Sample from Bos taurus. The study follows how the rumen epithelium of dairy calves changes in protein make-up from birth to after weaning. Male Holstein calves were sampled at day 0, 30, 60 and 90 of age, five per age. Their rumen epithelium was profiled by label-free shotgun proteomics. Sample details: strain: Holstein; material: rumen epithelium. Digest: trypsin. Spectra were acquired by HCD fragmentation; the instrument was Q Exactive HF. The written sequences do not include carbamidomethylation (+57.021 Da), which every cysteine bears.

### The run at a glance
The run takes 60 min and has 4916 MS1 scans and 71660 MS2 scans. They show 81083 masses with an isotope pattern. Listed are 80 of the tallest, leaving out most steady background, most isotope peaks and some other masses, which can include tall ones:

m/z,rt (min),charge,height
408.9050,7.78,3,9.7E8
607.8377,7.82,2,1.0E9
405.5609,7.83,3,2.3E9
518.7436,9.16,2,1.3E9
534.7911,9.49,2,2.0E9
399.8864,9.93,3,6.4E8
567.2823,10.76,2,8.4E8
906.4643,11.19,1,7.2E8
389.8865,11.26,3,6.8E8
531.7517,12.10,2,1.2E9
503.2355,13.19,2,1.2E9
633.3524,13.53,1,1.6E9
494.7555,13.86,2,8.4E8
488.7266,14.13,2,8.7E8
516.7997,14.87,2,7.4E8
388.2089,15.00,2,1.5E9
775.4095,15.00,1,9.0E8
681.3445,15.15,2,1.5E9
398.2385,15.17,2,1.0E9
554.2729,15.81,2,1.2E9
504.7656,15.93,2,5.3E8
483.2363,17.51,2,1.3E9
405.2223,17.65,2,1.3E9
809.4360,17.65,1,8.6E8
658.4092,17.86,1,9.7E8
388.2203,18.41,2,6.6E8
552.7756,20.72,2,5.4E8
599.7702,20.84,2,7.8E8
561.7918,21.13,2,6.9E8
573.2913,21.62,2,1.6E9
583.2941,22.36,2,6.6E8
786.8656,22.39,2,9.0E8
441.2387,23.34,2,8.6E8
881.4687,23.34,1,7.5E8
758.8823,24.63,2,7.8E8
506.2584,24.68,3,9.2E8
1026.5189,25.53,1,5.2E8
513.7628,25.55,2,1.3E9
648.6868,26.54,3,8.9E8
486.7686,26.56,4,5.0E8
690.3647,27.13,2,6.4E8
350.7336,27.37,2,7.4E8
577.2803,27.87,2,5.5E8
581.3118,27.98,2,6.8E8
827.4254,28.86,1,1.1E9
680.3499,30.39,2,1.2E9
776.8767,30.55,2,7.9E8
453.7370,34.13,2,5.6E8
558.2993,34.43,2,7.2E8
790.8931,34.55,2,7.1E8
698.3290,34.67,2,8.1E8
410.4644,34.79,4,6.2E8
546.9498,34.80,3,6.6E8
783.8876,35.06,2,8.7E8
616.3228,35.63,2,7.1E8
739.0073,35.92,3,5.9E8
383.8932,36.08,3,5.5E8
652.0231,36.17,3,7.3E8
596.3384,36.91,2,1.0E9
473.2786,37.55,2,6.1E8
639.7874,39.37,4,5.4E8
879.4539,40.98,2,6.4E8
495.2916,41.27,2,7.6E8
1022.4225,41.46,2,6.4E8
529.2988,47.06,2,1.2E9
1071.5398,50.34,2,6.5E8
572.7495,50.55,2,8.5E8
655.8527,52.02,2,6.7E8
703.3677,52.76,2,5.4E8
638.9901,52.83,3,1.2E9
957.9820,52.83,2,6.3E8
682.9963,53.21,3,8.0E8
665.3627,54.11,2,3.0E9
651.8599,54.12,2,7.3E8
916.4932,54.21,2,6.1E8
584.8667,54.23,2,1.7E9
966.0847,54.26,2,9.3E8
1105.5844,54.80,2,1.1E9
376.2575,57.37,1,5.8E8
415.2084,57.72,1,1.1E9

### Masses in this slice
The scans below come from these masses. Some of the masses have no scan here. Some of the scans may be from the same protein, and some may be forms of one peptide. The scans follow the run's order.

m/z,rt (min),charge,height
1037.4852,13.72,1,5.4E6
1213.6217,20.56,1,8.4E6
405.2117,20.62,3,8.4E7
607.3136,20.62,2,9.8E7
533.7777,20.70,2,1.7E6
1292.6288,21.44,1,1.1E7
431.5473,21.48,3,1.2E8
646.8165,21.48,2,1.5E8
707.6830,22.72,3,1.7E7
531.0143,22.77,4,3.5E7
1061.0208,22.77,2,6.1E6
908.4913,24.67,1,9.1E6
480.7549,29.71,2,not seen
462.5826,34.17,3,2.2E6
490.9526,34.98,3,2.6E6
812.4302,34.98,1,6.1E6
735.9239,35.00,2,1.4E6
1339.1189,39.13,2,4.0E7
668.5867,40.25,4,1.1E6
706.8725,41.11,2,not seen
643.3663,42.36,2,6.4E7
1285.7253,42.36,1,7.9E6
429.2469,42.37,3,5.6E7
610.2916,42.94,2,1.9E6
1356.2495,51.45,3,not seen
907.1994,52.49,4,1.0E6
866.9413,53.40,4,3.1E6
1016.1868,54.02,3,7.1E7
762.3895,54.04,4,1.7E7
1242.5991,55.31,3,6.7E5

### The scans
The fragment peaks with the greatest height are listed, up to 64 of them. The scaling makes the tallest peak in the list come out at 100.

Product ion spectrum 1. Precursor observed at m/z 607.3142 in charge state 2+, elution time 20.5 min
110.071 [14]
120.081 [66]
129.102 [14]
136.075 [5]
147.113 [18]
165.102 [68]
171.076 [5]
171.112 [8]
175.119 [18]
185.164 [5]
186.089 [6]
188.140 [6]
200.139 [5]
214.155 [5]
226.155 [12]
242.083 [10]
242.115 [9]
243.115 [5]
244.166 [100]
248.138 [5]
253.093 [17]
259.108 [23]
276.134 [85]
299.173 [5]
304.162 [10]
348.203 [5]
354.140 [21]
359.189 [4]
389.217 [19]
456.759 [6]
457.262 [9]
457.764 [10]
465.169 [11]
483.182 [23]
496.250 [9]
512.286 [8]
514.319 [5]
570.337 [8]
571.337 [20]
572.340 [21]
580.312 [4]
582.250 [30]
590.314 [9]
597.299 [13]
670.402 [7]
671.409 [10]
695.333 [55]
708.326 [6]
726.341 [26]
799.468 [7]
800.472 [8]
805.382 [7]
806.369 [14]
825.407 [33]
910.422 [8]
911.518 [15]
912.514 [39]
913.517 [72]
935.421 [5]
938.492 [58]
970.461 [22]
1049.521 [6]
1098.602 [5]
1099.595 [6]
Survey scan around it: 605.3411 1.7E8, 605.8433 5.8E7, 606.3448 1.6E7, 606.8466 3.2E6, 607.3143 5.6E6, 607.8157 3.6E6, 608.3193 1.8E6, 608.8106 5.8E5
Assignment: FQLVETHDPK - 0.99
Source protein: Alpha-2-macroglobulin like 1 (A2ML1, F1MB32)
Peak assignments:
* 147.11 = y1
* 244.17 = y2
* 359.19 = y3
* 496.25 = y4
* 597.30 = y5
* 726.34 = y6
* 825.41 = y7
* 938.49 = y8
* 276.13 = b2
* 389.22 = b3
* 970.46 = b8
* 129.10 = y1-18
* 226.16 = y2-18
* 708.33 = y6-18
* 259.11 = b2-17
* 248.14 = a2
* 253.09 = int. HD
* 354.14 = int. THD
* 483.18 = int. ETHD
* 110.07 = imm(H)
* 120.08 = imm(F)

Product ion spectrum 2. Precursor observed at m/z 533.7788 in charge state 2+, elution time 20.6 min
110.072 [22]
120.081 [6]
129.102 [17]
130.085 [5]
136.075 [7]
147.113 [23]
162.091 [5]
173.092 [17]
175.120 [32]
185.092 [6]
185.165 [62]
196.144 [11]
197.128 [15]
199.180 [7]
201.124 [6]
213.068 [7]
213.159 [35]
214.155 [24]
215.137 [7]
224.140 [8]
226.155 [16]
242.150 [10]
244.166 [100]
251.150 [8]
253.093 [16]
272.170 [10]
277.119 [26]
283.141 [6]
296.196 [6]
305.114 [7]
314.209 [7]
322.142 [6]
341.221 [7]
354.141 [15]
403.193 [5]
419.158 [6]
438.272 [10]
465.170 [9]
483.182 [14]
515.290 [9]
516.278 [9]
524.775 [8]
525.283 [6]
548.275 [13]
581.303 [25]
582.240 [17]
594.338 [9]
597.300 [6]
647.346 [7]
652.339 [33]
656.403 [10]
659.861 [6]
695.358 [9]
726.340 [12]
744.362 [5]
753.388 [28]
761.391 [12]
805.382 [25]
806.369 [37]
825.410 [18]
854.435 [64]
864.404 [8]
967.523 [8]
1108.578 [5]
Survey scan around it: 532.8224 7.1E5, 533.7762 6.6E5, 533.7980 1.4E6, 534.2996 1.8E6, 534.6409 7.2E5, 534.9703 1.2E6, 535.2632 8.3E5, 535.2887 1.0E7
Compared with scan 1, the neutral mass is about 147.07 Da lighter. Recurring here: scan 1's y1, y2, y5, y6 and y7. Moved by the same mass: scan 1's b3 to 242.15 (b2 here).
Assignment: QLVETHDPK - 0.99
Source protein: Alpha-2-macroglobulin like 1 (A2ML1, F1MB32)
Peak assignments:
* 147.11 = y1
* 244.17 = y2
* 597.30 = y5
* 726.34 = y6
* 825.41 = y7
* 242.15 = b2
* 341.22 = b3
* 129.10 = y1-18
* 130.09 = y1-17
* 226.16 = y2-18
* 224.14 = b2-18
* 805.38 = b7-18
* 806.37 = b7-17
* 403.19 = b7-18^2+
* 214.16 = a2
* 524.78 = parent-18^2+
* 354.14 = int. THD
* 483.18 = int. ETHD
* 110.07 = imm(H)

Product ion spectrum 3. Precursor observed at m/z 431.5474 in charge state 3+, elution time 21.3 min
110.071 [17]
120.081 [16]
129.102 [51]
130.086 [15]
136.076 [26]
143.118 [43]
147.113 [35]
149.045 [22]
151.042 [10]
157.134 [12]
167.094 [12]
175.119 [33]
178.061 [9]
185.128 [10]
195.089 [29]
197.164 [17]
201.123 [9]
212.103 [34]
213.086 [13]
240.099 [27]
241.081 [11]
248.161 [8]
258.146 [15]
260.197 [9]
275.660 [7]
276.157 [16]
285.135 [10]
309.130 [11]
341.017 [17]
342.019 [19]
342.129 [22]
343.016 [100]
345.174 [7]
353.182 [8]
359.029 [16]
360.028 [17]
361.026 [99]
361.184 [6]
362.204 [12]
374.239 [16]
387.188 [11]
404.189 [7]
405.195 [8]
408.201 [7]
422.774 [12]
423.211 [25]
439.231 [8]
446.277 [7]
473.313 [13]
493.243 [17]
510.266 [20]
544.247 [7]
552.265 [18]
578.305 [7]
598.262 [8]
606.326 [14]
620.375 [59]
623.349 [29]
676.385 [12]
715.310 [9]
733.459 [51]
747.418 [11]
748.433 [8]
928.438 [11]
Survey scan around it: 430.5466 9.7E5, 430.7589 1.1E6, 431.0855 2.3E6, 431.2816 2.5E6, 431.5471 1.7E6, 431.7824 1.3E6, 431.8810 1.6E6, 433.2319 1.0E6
Assignment: GIGHNVYFEEK - 0.99
Source protein: Alpha-2-macroglobulin like 1 (A2ML1, F1MB32)
Peak assignments:
* 147.11 = y1
* 276.16 = y2
* 405.20 = y3
* 552.27 = y4
* 928.44 = y7
* 578.31 = b6
* 129.10 = y1-18
* 130.09 = y1-17
* 258.15 = y2-18
* 387.19 = y3-18
* 143.12 = a2
* 110.07 = imm(H)
* 120.08 = imm(F)
* 136.08 = imm(Y)

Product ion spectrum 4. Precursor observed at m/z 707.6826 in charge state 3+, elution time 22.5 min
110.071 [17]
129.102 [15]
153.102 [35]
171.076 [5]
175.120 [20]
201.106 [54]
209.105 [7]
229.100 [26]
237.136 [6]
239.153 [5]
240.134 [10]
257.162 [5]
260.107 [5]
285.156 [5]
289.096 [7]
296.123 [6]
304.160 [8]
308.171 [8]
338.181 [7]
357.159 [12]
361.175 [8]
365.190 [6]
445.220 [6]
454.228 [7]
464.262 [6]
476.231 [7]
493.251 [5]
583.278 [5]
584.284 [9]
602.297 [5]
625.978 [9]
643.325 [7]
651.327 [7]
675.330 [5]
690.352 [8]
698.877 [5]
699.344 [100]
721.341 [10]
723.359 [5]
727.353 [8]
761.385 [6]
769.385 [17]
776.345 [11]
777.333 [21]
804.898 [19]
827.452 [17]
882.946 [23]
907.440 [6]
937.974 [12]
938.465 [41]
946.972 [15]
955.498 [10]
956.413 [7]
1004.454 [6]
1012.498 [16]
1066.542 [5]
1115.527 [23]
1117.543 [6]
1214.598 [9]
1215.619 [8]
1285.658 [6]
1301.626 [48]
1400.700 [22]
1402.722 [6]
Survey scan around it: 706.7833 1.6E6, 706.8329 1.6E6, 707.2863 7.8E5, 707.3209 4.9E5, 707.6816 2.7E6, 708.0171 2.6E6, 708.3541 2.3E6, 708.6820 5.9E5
Assignment: PMQGVAHVSVCQKPYTYR - 0.99
Source protein: Alpha-2-macroglobulin like 1 (A2ML1, F1MB32)
Peak assignments:
* 175.12 = y1
* 338.18 = y2
* 602.30 = y4
* 699.34 = y5
* 955.50 = y7
* 1115.53 = y8
* 1214.60 = y9
* 1301.63 = y10
* 651.33 = y10^2+
* 1400.70 = y11
* 769.39 = y12^2+
* 804.90 = y13^2+
* 882.95 = y15^2+
* 946.97 = y16^2+
* 1012.50 = y17^2+
* 675.33 = y17^3+
* 229.10 = b2
* 357.16 = b3
* 584.28 = b6
* 721.34 = b7
* 361.18 = b7^2+
* 907.44 = b9
* 454.23 = b9^2+
* 938.47 = y7-17
* 937.97 = y16-18^2+
* 445.22 = b9-18^2+
* 201.11 = a2
* 209.11 = int. AH
* 237.14 = int. HV
* 257.16 = int. QK
* 260.11 = int. MQ
* 285.16 = int. QGV
* 289.10 = int. CQ
* 308.17 = int. VAH
* 365.19 = int. GVAH
* 110.07 = imm(H)

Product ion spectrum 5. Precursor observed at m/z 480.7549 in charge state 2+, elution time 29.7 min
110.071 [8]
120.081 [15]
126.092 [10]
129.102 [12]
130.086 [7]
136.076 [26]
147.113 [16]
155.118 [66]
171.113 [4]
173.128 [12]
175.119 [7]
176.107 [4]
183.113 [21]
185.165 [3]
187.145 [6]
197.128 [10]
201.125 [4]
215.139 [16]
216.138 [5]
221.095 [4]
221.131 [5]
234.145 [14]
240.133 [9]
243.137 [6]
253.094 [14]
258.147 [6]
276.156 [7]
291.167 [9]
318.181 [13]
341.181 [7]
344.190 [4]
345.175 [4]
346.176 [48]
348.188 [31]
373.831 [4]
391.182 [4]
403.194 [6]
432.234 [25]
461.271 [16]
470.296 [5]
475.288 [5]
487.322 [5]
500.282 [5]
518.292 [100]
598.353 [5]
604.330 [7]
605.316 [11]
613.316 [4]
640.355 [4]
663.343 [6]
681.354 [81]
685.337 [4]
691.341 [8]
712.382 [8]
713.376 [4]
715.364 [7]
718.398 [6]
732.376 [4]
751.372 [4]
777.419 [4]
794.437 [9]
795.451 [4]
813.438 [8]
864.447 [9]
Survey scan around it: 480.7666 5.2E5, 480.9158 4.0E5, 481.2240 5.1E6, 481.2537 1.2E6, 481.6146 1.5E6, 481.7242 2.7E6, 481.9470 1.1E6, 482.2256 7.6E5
Assignment: FTVTLETK and a sodium ion in place of a proton (+21.982 Da), position not fixed by the fragments - 0.40
Source protein: Alpha-2-macroglobulin like 1 (A2ML1, F1MB32), if the peptide is right
Peak assignments:
* 147.11 = y1
* 613.32 = y5
* 712.38 = y6
* 813.44 = y7
* 348.19 = b3
* 129.10 = y1-18
* 130.09 = y1-17
* 221.13 = a2
* 120.08 = imm(F)

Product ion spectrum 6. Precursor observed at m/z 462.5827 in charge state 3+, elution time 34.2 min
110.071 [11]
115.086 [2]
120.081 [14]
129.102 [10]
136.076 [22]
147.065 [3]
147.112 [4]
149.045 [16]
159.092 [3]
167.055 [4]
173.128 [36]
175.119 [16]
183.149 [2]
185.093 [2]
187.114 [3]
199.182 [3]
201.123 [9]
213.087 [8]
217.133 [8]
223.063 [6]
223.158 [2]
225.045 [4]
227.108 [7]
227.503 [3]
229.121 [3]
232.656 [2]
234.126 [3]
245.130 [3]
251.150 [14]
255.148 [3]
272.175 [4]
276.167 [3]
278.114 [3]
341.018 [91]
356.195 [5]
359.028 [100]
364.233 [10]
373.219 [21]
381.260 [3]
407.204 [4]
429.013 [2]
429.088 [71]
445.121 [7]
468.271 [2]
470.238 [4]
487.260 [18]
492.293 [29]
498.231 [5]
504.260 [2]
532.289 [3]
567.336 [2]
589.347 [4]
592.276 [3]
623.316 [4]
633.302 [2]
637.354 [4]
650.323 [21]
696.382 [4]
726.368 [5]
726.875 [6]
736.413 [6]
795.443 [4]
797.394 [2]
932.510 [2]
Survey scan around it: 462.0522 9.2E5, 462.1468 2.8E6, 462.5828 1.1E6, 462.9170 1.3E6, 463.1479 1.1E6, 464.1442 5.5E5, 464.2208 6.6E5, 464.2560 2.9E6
Assignment: LHLQPFYNPTR - 0.99
Source protein: Alpha-2-macroglobulin like 1 (A2ML1, F1MB32)
Peak assignments:
* 175.12 = y1
* 276.17 = y2
* 373.22 = y3
* 187.11 = y3^2+
* 487.26 = y4
* 650.32 = y5
* 797.39 = y6
* 251.15 = b2
* 364.23 = b3
* 492.29 = b4
* 589.35 = b5
* 736.41 = b6
* 356.20 = y3-17
* 470.24 = y4-17
* 633.30 = y5-17
* 223.16 = a2
* 110.07 = imm(H)
* 120.08 = imm(F)
* 136.08 = imm(Y)

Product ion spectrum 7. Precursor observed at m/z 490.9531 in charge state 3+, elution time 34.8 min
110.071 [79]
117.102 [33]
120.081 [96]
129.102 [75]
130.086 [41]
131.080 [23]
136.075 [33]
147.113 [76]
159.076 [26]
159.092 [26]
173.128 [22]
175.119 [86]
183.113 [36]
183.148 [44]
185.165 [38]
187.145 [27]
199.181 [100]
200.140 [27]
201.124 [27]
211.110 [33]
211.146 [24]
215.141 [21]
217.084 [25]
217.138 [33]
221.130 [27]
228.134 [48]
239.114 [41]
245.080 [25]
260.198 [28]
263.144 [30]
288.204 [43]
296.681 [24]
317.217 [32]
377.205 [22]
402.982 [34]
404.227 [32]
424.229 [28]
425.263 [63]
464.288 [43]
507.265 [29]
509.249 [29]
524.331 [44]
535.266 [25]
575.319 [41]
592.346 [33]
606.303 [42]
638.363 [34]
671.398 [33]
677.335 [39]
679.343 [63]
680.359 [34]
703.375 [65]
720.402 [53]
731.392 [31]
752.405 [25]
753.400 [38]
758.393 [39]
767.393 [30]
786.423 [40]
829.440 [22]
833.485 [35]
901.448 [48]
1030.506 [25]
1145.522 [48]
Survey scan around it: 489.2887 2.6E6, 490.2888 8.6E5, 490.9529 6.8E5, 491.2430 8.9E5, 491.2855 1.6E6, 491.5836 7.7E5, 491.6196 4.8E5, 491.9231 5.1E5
Assignment: GKTHTLLQQFGLK - 0.99
Source protein: Alpha-2-macroglobulin like 1 (A2ML1, F1MB32)
Peak assignments:
* 147.11 = y1
* 260.20 = y2
* 317.22 = y3
* 464.29 = y4
* 592.35 = y5
* 296.68 = y5^2+
* 720.40 = y6
* 833.49 = y7
* 424.23 = b4
* 263.14 = b5^2+
* 638.36 = b6
* 129.10 = y1-18
* 130.09 = y1-17
* 575.32 = y5-17
* 703.38 = y6-17
* 507.27 = b5-18
* 110.07 = imm(H)
* 120.08 = imm(F)
Looks chimeric with: HGGSLGLGLAAMGTAR, charge 3, m/z 490.26; its peaks: y1 175.12, y4 404.23, b6 509.25, y5 535.27, y6 606.30

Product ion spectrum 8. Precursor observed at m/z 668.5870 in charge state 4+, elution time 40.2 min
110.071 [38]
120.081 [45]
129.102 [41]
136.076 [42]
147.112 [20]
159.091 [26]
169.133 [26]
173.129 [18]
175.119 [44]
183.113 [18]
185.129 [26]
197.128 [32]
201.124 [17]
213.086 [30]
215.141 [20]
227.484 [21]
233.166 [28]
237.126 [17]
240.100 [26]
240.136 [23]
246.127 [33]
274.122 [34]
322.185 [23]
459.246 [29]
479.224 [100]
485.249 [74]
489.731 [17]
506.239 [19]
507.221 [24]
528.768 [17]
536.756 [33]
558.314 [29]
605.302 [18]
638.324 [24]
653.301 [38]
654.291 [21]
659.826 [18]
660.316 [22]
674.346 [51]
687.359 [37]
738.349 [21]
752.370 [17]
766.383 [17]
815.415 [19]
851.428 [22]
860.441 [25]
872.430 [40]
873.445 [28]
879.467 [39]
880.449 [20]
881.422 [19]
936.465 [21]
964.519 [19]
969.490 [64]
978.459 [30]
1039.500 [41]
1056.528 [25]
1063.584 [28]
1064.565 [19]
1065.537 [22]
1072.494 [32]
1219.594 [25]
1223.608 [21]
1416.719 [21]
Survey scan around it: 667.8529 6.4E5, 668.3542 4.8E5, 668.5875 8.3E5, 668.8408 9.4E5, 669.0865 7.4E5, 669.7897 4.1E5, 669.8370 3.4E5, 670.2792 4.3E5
Assignment: (pyro)-QQNGIFIQTDKPVYSPGQEVHFR - 0.99
Source protein: Alpha-2-macroglobulin like 1 (A2ML1, F1MB32)
Peak assignments:
* 175.12 = y1
* 322.19 = y2
* 459.25 = y3
* 558.31 = y4
* 687.36 = y5
* 815.42 = y6
* 872.43 = y7
* 969.49 = y8
* 485.25 = y8^2+
* 1056.53 = y9
* 528.77 = y9^2+
* 1219.59 = y10
* 659.83 = y11^2+
* 880.45 = y15^2+
* 240.10 = b2
* 1039.50 = y9-17
* 1065.54 = y18-18^2+
* 506.24 = b5-18
* 507.22 = b5-17
* 653.30 = b6-18
* 654.29 = b6-17
* 766.38 = b7-18
* 169.13 = int. PV-28
* 197.13 = int. PV
* 110.07 = imm(H)
* 120.08 = imm(F)
* 136.08 = imm(Y)

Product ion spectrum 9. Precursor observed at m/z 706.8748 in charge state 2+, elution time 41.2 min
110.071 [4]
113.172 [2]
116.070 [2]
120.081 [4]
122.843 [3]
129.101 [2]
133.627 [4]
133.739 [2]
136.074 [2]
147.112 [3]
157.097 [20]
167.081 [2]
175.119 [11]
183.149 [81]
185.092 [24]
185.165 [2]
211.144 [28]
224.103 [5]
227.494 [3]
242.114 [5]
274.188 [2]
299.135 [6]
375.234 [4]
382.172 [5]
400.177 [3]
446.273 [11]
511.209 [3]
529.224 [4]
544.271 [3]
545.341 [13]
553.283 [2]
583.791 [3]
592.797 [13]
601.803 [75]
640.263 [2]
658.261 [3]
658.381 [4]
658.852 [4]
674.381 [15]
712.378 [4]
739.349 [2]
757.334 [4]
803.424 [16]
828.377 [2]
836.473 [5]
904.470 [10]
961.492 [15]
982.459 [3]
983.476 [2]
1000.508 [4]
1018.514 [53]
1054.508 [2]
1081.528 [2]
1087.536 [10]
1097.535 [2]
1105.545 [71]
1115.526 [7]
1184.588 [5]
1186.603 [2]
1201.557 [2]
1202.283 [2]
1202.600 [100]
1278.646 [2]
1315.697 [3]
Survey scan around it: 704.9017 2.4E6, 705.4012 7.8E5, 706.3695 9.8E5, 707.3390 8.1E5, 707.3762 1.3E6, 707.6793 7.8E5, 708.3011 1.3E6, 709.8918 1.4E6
Assignment: PLPSGGTEEVATVR - 0.99
Source protein: Alpha-2-macroglobulin like 1 (A2ML1, F1MB32)
Peak assignments:
* 175.12 = y1
* 274.19 = y2
* 375.23 = y3
* 446.27 = y4
* 545.34 = y5
* 674.38 = y6
* 803.42 = y7
* 904.47 = y8
* 961.49 = y9
* 1018.51 = y10
* 1105.55 = y11
* 553.28 = y11^2+
* 1202.60 = y12
* 601.80 = y12^2+
* 211.14 = b2
* 1000.51 = y10-18
* 1087.54 = y11-18
* 544.27 = y11-18^2+
* 1184.59 = y12-18
* 592.80 = y12-18^2+
* 183.15 = a2
* 157.10 = int. PS-28
* 167.08 = int. PS-18
* 185.09 = int. PS
* 224.10 = int. PSG-18
* 242.11 = int. PSG
* 299.14 = int. PSGG
* 529.22 = int. PSGGTE

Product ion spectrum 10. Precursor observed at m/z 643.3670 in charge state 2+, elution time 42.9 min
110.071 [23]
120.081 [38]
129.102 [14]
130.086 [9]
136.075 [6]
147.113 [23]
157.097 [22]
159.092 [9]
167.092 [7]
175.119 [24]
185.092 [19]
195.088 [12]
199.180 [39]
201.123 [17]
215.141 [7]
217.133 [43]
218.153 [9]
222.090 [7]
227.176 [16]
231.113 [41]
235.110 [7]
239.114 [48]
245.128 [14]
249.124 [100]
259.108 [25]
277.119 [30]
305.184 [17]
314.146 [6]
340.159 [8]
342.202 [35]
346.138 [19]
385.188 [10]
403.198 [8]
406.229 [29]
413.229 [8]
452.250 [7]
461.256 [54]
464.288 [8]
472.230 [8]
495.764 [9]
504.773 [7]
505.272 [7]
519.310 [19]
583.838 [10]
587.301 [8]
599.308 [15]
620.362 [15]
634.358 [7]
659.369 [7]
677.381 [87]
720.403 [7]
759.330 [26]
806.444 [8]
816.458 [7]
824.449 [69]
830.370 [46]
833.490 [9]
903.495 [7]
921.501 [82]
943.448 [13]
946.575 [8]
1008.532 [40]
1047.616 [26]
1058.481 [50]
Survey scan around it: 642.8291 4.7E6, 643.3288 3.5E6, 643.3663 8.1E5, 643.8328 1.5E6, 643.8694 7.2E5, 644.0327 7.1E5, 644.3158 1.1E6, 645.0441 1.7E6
Against scan 7, this peptide measures about 185.12 Da lighter. Shared peaks include that scan's y1, y4, y6 and y7. Shifted by that mass: scan 7's b4 to 239.11 (b2 here).
Assignment: THTLLQQFGLK - 0.99
Source protein: Alpha-2-macroglobulin like 1 (A2ML1, F1MB32)
Peak assignments:
* 147.11 = y1
* 464.29 = y4
* 720.40 = y6
* 833.49 = y7
* 946.58 = y8
* 1047.62 = y9
* 239.11 = b2
* 340.16 = b3
* 129.10 = y1-18
* 130.09 = y1-17
* 816.46 = y7-17
* 583.84 = y10-18^2+
* 1008.53 = b9-18
* 504.77 = b9-18^2+
* 634.36 = parent-18^2+
* 110.07 = imm(H)
* 120.08 = imm(F)
* 505.27 = b9-18^2+ isotope

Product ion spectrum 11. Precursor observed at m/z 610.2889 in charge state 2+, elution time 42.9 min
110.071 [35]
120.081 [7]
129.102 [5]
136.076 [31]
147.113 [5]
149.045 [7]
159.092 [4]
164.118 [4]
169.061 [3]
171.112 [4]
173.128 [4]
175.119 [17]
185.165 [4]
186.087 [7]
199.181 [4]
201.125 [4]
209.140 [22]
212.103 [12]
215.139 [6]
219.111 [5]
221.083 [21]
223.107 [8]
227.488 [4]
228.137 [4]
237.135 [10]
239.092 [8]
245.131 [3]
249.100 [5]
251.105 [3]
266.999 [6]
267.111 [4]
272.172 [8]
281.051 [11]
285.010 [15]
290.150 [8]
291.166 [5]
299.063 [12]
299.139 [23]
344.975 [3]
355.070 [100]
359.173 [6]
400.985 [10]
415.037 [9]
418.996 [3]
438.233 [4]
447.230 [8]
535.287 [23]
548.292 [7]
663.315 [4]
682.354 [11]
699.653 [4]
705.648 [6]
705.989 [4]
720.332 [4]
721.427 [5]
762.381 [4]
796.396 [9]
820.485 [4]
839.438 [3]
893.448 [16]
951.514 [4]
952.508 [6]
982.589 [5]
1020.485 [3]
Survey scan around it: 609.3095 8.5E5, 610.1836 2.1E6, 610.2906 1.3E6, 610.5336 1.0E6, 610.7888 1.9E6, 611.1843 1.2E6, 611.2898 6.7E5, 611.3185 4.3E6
Assignment: YYPNFPFSGK - 0.99
Source protein: Alpha-2-macroglobulin like 1 (A2ML1, F1MB32)
Peak assignments:
* 147.11 = y1
* 291.17 = y3
* 438.23 = y4
* 535.29 = y5
* 682.35 = y6
* 796.40 = y7
* 893.45 = y8
* 447.23 = y8^2+
* 129.10 = y1-18
* 299.14 = a2
* 359.17 = int. PNF
* 120.08 = imm(F)
* 136.08 = imm(Y)

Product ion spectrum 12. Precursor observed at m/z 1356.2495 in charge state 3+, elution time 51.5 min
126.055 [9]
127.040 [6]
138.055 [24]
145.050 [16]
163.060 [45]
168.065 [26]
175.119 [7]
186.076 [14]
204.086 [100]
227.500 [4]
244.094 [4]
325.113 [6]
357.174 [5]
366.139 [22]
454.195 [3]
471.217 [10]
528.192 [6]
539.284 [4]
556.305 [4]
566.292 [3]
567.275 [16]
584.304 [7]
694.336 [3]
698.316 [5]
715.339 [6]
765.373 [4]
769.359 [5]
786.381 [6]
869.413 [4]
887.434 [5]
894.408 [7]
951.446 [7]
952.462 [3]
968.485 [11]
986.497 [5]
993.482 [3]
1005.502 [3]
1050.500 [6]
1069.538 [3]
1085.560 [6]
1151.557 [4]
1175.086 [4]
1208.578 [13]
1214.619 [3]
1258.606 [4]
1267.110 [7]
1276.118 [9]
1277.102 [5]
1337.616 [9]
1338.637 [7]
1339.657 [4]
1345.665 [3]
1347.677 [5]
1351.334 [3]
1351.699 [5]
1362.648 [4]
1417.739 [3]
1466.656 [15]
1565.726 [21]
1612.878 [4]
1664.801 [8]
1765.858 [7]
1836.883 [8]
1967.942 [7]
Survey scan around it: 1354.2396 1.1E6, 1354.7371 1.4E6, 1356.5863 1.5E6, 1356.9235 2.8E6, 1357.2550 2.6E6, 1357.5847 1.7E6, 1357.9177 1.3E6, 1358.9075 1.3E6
Assignment: no reliable match

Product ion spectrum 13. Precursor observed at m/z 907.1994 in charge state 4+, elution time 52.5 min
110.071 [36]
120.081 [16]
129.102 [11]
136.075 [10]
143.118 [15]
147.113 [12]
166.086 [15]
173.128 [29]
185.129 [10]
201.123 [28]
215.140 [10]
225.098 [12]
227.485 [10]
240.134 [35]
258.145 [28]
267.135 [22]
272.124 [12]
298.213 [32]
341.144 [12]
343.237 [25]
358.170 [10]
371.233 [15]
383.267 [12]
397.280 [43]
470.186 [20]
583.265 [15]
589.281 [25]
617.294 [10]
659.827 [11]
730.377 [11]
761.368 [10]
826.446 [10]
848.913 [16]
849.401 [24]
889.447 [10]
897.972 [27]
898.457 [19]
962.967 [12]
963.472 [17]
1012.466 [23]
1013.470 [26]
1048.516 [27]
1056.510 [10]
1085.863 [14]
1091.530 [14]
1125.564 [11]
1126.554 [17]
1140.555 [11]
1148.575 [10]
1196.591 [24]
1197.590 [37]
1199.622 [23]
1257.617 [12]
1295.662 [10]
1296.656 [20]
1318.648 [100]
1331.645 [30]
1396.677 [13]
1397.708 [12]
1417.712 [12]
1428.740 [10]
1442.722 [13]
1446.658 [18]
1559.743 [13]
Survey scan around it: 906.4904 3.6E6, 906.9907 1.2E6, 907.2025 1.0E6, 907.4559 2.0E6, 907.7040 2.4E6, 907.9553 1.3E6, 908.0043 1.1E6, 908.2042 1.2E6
Assignment: LSGILECGRPQEVLVDYHIDPADAKPDQEITF - 0.90
Source protein: Alpha-2-macroglobulin like 1 (A2ML1, F1MB32)
Peak assignments:
* 166.09 = y1
* 267.14 = y2
* 849.40 = y7
* 1048.52 = y9
* 1331.65 = y12
* 1446.66 = y13
* 1559.74 = y14
* 848.91 = y15^2+
* 1085.86 = y28^3+
* 201.12 = b2
* 258.15 = b3
* 371.23 = b4
* 826.45 = b15^2+
* 1196.59 = b21^2+
* 240.13 = b3-18
* 1428.74 = b26-18^2+
* 173.13 = a2
* 341.14 = int. PDQ
* 470.19 = int. PDQE
* 110.07 = imm(H)
* 120.08 = imm(F)
* 136.08 = imm(Y)

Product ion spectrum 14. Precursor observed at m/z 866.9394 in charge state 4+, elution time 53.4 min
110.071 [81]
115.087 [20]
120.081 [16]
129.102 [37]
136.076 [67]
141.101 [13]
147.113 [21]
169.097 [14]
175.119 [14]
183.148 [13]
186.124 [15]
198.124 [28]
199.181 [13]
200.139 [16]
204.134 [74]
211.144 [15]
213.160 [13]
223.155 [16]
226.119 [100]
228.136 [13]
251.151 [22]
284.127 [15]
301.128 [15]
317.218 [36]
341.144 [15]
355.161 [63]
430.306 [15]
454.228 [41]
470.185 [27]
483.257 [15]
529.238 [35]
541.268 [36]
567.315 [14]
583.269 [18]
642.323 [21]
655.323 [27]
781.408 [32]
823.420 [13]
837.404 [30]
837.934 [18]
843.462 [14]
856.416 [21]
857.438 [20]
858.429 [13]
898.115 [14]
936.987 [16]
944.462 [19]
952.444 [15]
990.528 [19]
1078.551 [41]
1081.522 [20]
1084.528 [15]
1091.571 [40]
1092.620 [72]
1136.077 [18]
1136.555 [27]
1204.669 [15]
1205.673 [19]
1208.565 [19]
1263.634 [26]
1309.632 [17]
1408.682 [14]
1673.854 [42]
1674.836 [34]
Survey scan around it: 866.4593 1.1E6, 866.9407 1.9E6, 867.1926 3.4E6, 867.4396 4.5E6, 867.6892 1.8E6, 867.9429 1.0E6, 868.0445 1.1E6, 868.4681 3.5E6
Assignment: PQEVLVDYHIDPADAKPDQEITFSYYLIGK - 0.99
Source protein: Alpha-2-macroglobulin like 1 (A2ML1, F1MB32)
Peak assignments:
* 147.11 = y1
* 204.13 = y2
* 317.22 = y3
* 430.31 = y4
* 843.46 = y7
* 990.53 = y8
* 1091.57 = y9
* 1204.67 = y10
* 1673.85 = y14
* 936.99 = y16^2+
* 1078.55 = y19^2+
* 1136.08 = y20^2+
* 226.12 = b2
* 355.16 = b3
* 454.23 = b4
* 567.32 = b5
* 781.41 = b7
* 944.46 = b8
* 1081.52 = b9
* 541.27 = b9^2+
* 1309.63 = b11
* 655.32 = b11^2+
* 129.10 = y1-18
* 186.12 = y2-18
* 198.12 = a2
* 141.10 = int. PA-28
* 169.10 = int. PA
* 200.14 = int. AK
* 213.16 = int. VL
* 223.16 = int. HI-28
* 251.15 = int. HI
* 301.13 = int. YH
* 341.14 = int. PDQ
* 470.19 = int. PDQE
* 483.26 = int. PADAK
* 529.24 = int. DYHI
* 583.27 = int. PDQEI
* 110.07 = imm(H)
* 120.08 = imm(F)
* 136.08 = imm(Y)
* 1205.67 = y10 isotope

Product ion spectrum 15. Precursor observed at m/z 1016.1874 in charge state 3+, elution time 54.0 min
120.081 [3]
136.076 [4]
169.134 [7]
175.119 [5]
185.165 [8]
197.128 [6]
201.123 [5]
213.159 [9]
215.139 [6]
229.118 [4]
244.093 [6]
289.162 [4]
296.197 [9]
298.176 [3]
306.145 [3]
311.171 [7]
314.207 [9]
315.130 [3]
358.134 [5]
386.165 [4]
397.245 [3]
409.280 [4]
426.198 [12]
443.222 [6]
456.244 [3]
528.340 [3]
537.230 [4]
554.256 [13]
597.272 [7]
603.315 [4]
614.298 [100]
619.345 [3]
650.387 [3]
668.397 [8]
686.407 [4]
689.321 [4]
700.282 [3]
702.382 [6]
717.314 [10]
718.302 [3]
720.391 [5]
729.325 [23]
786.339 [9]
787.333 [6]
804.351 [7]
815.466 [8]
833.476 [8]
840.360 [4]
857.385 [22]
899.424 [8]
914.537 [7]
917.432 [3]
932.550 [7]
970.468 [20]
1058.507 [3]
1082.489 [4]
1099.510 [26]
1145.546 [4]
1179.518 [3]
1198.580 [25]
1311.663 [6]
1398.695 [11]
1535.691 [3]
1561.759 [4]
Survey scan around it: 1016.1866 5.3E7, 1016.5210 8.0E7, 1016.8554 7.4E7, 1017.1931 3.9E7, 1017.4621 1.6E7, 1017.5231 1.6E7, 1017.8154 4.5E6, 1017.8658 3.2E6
Assignment: IVTLTSAFVPVNDQYSIVELQDPNNNR - 0.99
Source protein: Alpha-2-macroglobulin like 1 (A2ML1, F1MB32)
Peak assignments:
* 175.12 = y1
* 289.16 = y2
* 614.30 = y5
* 729.33 = y6
* 857.39 = y7
* 970.47 = y8
* 1099.51 = y9
* 1198.58 = y10
* 1311.66 = y11
* 1398.70 = y12
* 1561.76 = y13
* 213.16 = b2
* 314.21 = b3
* 528.34 = b5
* 686.41 = b7
* 833.48 = b8
* 932.55 = b9
* 597.27 = y5-17
* 840.36 = y7-17
* 1082.49 = y9-17
* 296.20 = b3-18
* 409.28 = b4-18
* 668.40 = b7-18
* 815.47 = b8-18
* 914.54 = b9-18
* 185.17 = a2
* 169.13 = int. VP-28
* 197.13 = int. VP
* 201.12 = int. VT
* 215.14 = int. TL
* 229.12 = int. VE
* 244.09 = int. DQ
* 306.15 = int. SAF
* 311.17 = int. PVN
* 358.13 = int. NDQ
* 426.20 = int. PVND
* 554.26 = int. PVNDQ
* 717.31 = int. PVNDQY
* 120.08 = imm(F)
* 136.08 = imm(Y)

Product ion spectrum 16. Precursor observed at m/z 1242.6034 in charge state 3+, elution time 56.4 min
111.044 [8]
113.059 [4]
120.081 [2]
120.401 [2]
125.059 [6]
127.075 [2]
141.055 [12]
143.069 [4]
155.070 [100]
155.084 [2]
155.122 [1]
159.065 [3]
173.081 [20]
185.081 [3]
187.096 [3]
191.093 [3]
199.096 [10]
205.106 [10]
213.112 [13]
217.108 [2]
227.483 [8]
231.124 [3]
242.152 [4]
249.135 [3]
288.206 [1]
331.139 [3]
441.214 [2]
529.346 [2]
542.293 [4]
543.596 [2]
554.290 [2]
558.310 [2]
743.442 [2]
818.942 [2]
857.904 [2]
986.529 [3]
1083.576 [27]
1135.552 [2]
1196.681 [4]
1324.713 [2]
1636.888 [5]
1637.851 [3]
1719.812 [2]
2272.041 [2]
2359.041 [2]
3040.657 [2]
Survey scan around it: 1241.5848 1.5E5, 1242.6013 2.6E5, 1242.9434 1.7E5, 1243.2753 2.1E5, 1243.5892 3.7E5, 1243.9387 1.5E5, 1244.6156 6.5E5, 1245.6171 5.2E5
Assignment: IQFSVEMCFDNQVSLGFSPSQQLPGADVDLQLR - 0.90
Source protein: Alpha-2-macroglobulin like 1 (A2ML1, F1MB32)
Peak assignments:
* 288.21 = y2
* 529.35 = y4
* 743.44 = y6
* 986.53 = y9
* 1083.58 = y10
* 542.29 = y10^2+
* 1196.68 = y11
* 1324.71 = y12
* 1636.89 = y15
* 818.94 = y15^2+
* 242.15 = b2
* 120.08 = imm(F)

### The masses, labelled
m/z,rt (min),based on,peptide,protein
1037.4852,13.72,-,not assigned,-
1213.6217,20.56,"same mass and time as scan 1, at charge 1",FQLVETHDPK,A2ML1
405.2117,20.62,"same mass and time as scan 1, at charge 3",FQLVETHDPK,A2ML1
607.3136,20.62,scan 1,FQLVETHDPK,A2ML1
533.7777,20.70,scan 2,QLVETHDPK,A2ML1
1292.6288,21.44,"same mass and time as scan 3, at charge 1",GIGHNVYFEEK,A2ML1
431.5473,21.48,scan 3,GIGHNVYFEEK,A2ML1
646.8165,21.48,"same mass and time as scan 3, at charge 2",GIGHNVYFEEK,A2ML1
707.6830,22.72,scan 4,PMQGVAHVSVCQKPYTYR,A2ML1
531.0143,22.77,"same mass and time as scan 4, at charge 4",PMQGVAHVSVCQKPYTYR,A2ML1
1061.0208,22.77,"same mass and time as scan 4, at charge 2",PMQGVAHVSVCQKPYTYR,A2ML1
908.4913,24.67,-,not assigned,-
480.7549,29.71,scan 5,FTVTLETK with a sodium ion in place of a proton (+21.982 Da); the site is not settled (only a guess),"A2ML1, if the peptide is right"
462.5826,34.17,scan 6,LHLQPFYNPTR,A2ML1
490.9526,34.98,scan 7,GKTHTLLQQFGLK,A2ML1
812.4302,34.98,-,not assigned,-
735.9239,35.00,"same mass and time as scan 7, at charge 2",GKTHTLLQQFGLK,A2ML1
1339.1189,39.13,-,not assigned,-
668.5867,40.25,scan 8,(pyro)-QQNGIFIQTDKPVYSPGQEVHFR,A2ML1
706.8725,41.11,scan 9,PLPSGGTEEVATVR,A2ML1
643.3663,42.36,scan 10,THTLLQQFGLK,A2ML1
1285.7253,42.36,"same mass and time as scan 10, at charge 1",THTLLQQFGLK,A2ML1
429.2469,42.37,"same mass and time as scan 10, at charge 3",THTLLQQFGLK,A2ML1
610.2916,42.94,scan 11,YYPNFPFSGK,A2ML1
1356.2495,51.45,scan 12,not assigned,-
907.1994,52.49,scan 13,LSGILECGRPQEVLVDYHIDPADAKPDQEITF,A2ML1
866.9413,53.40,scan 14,PQEVLVDYHIDPADAKPDQEITFSYYLIGK,A2ML1
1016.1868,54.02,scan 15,IVTLTSAFVPVNDQYSIVELQDPNNNR,A2ML1
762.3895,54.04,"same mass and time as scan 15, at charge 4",IVTLTSAFVPVNDQYSIVELQDPNNNR,A2ML1
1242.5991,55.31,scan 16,IQFSVEMCFDNQVSLGFSPSQQLPGADVDLQLR,A2ML1

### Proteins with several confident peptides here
- Scans 1, 2, 3, 4, 6, 7, 8, 9, 10, 11, 13, 14, 15 and 16: 14 peptides of Alpha-2-macroglobulin like 1 (A2ML1, F1MB32). These scans cover residues 62-74, 86-99, 102-112, 120-169, 251-268, 353-362, 421-430, 441-451, 459-497 and 551-583 of its 1458 residues. Scan 5 may belong here too.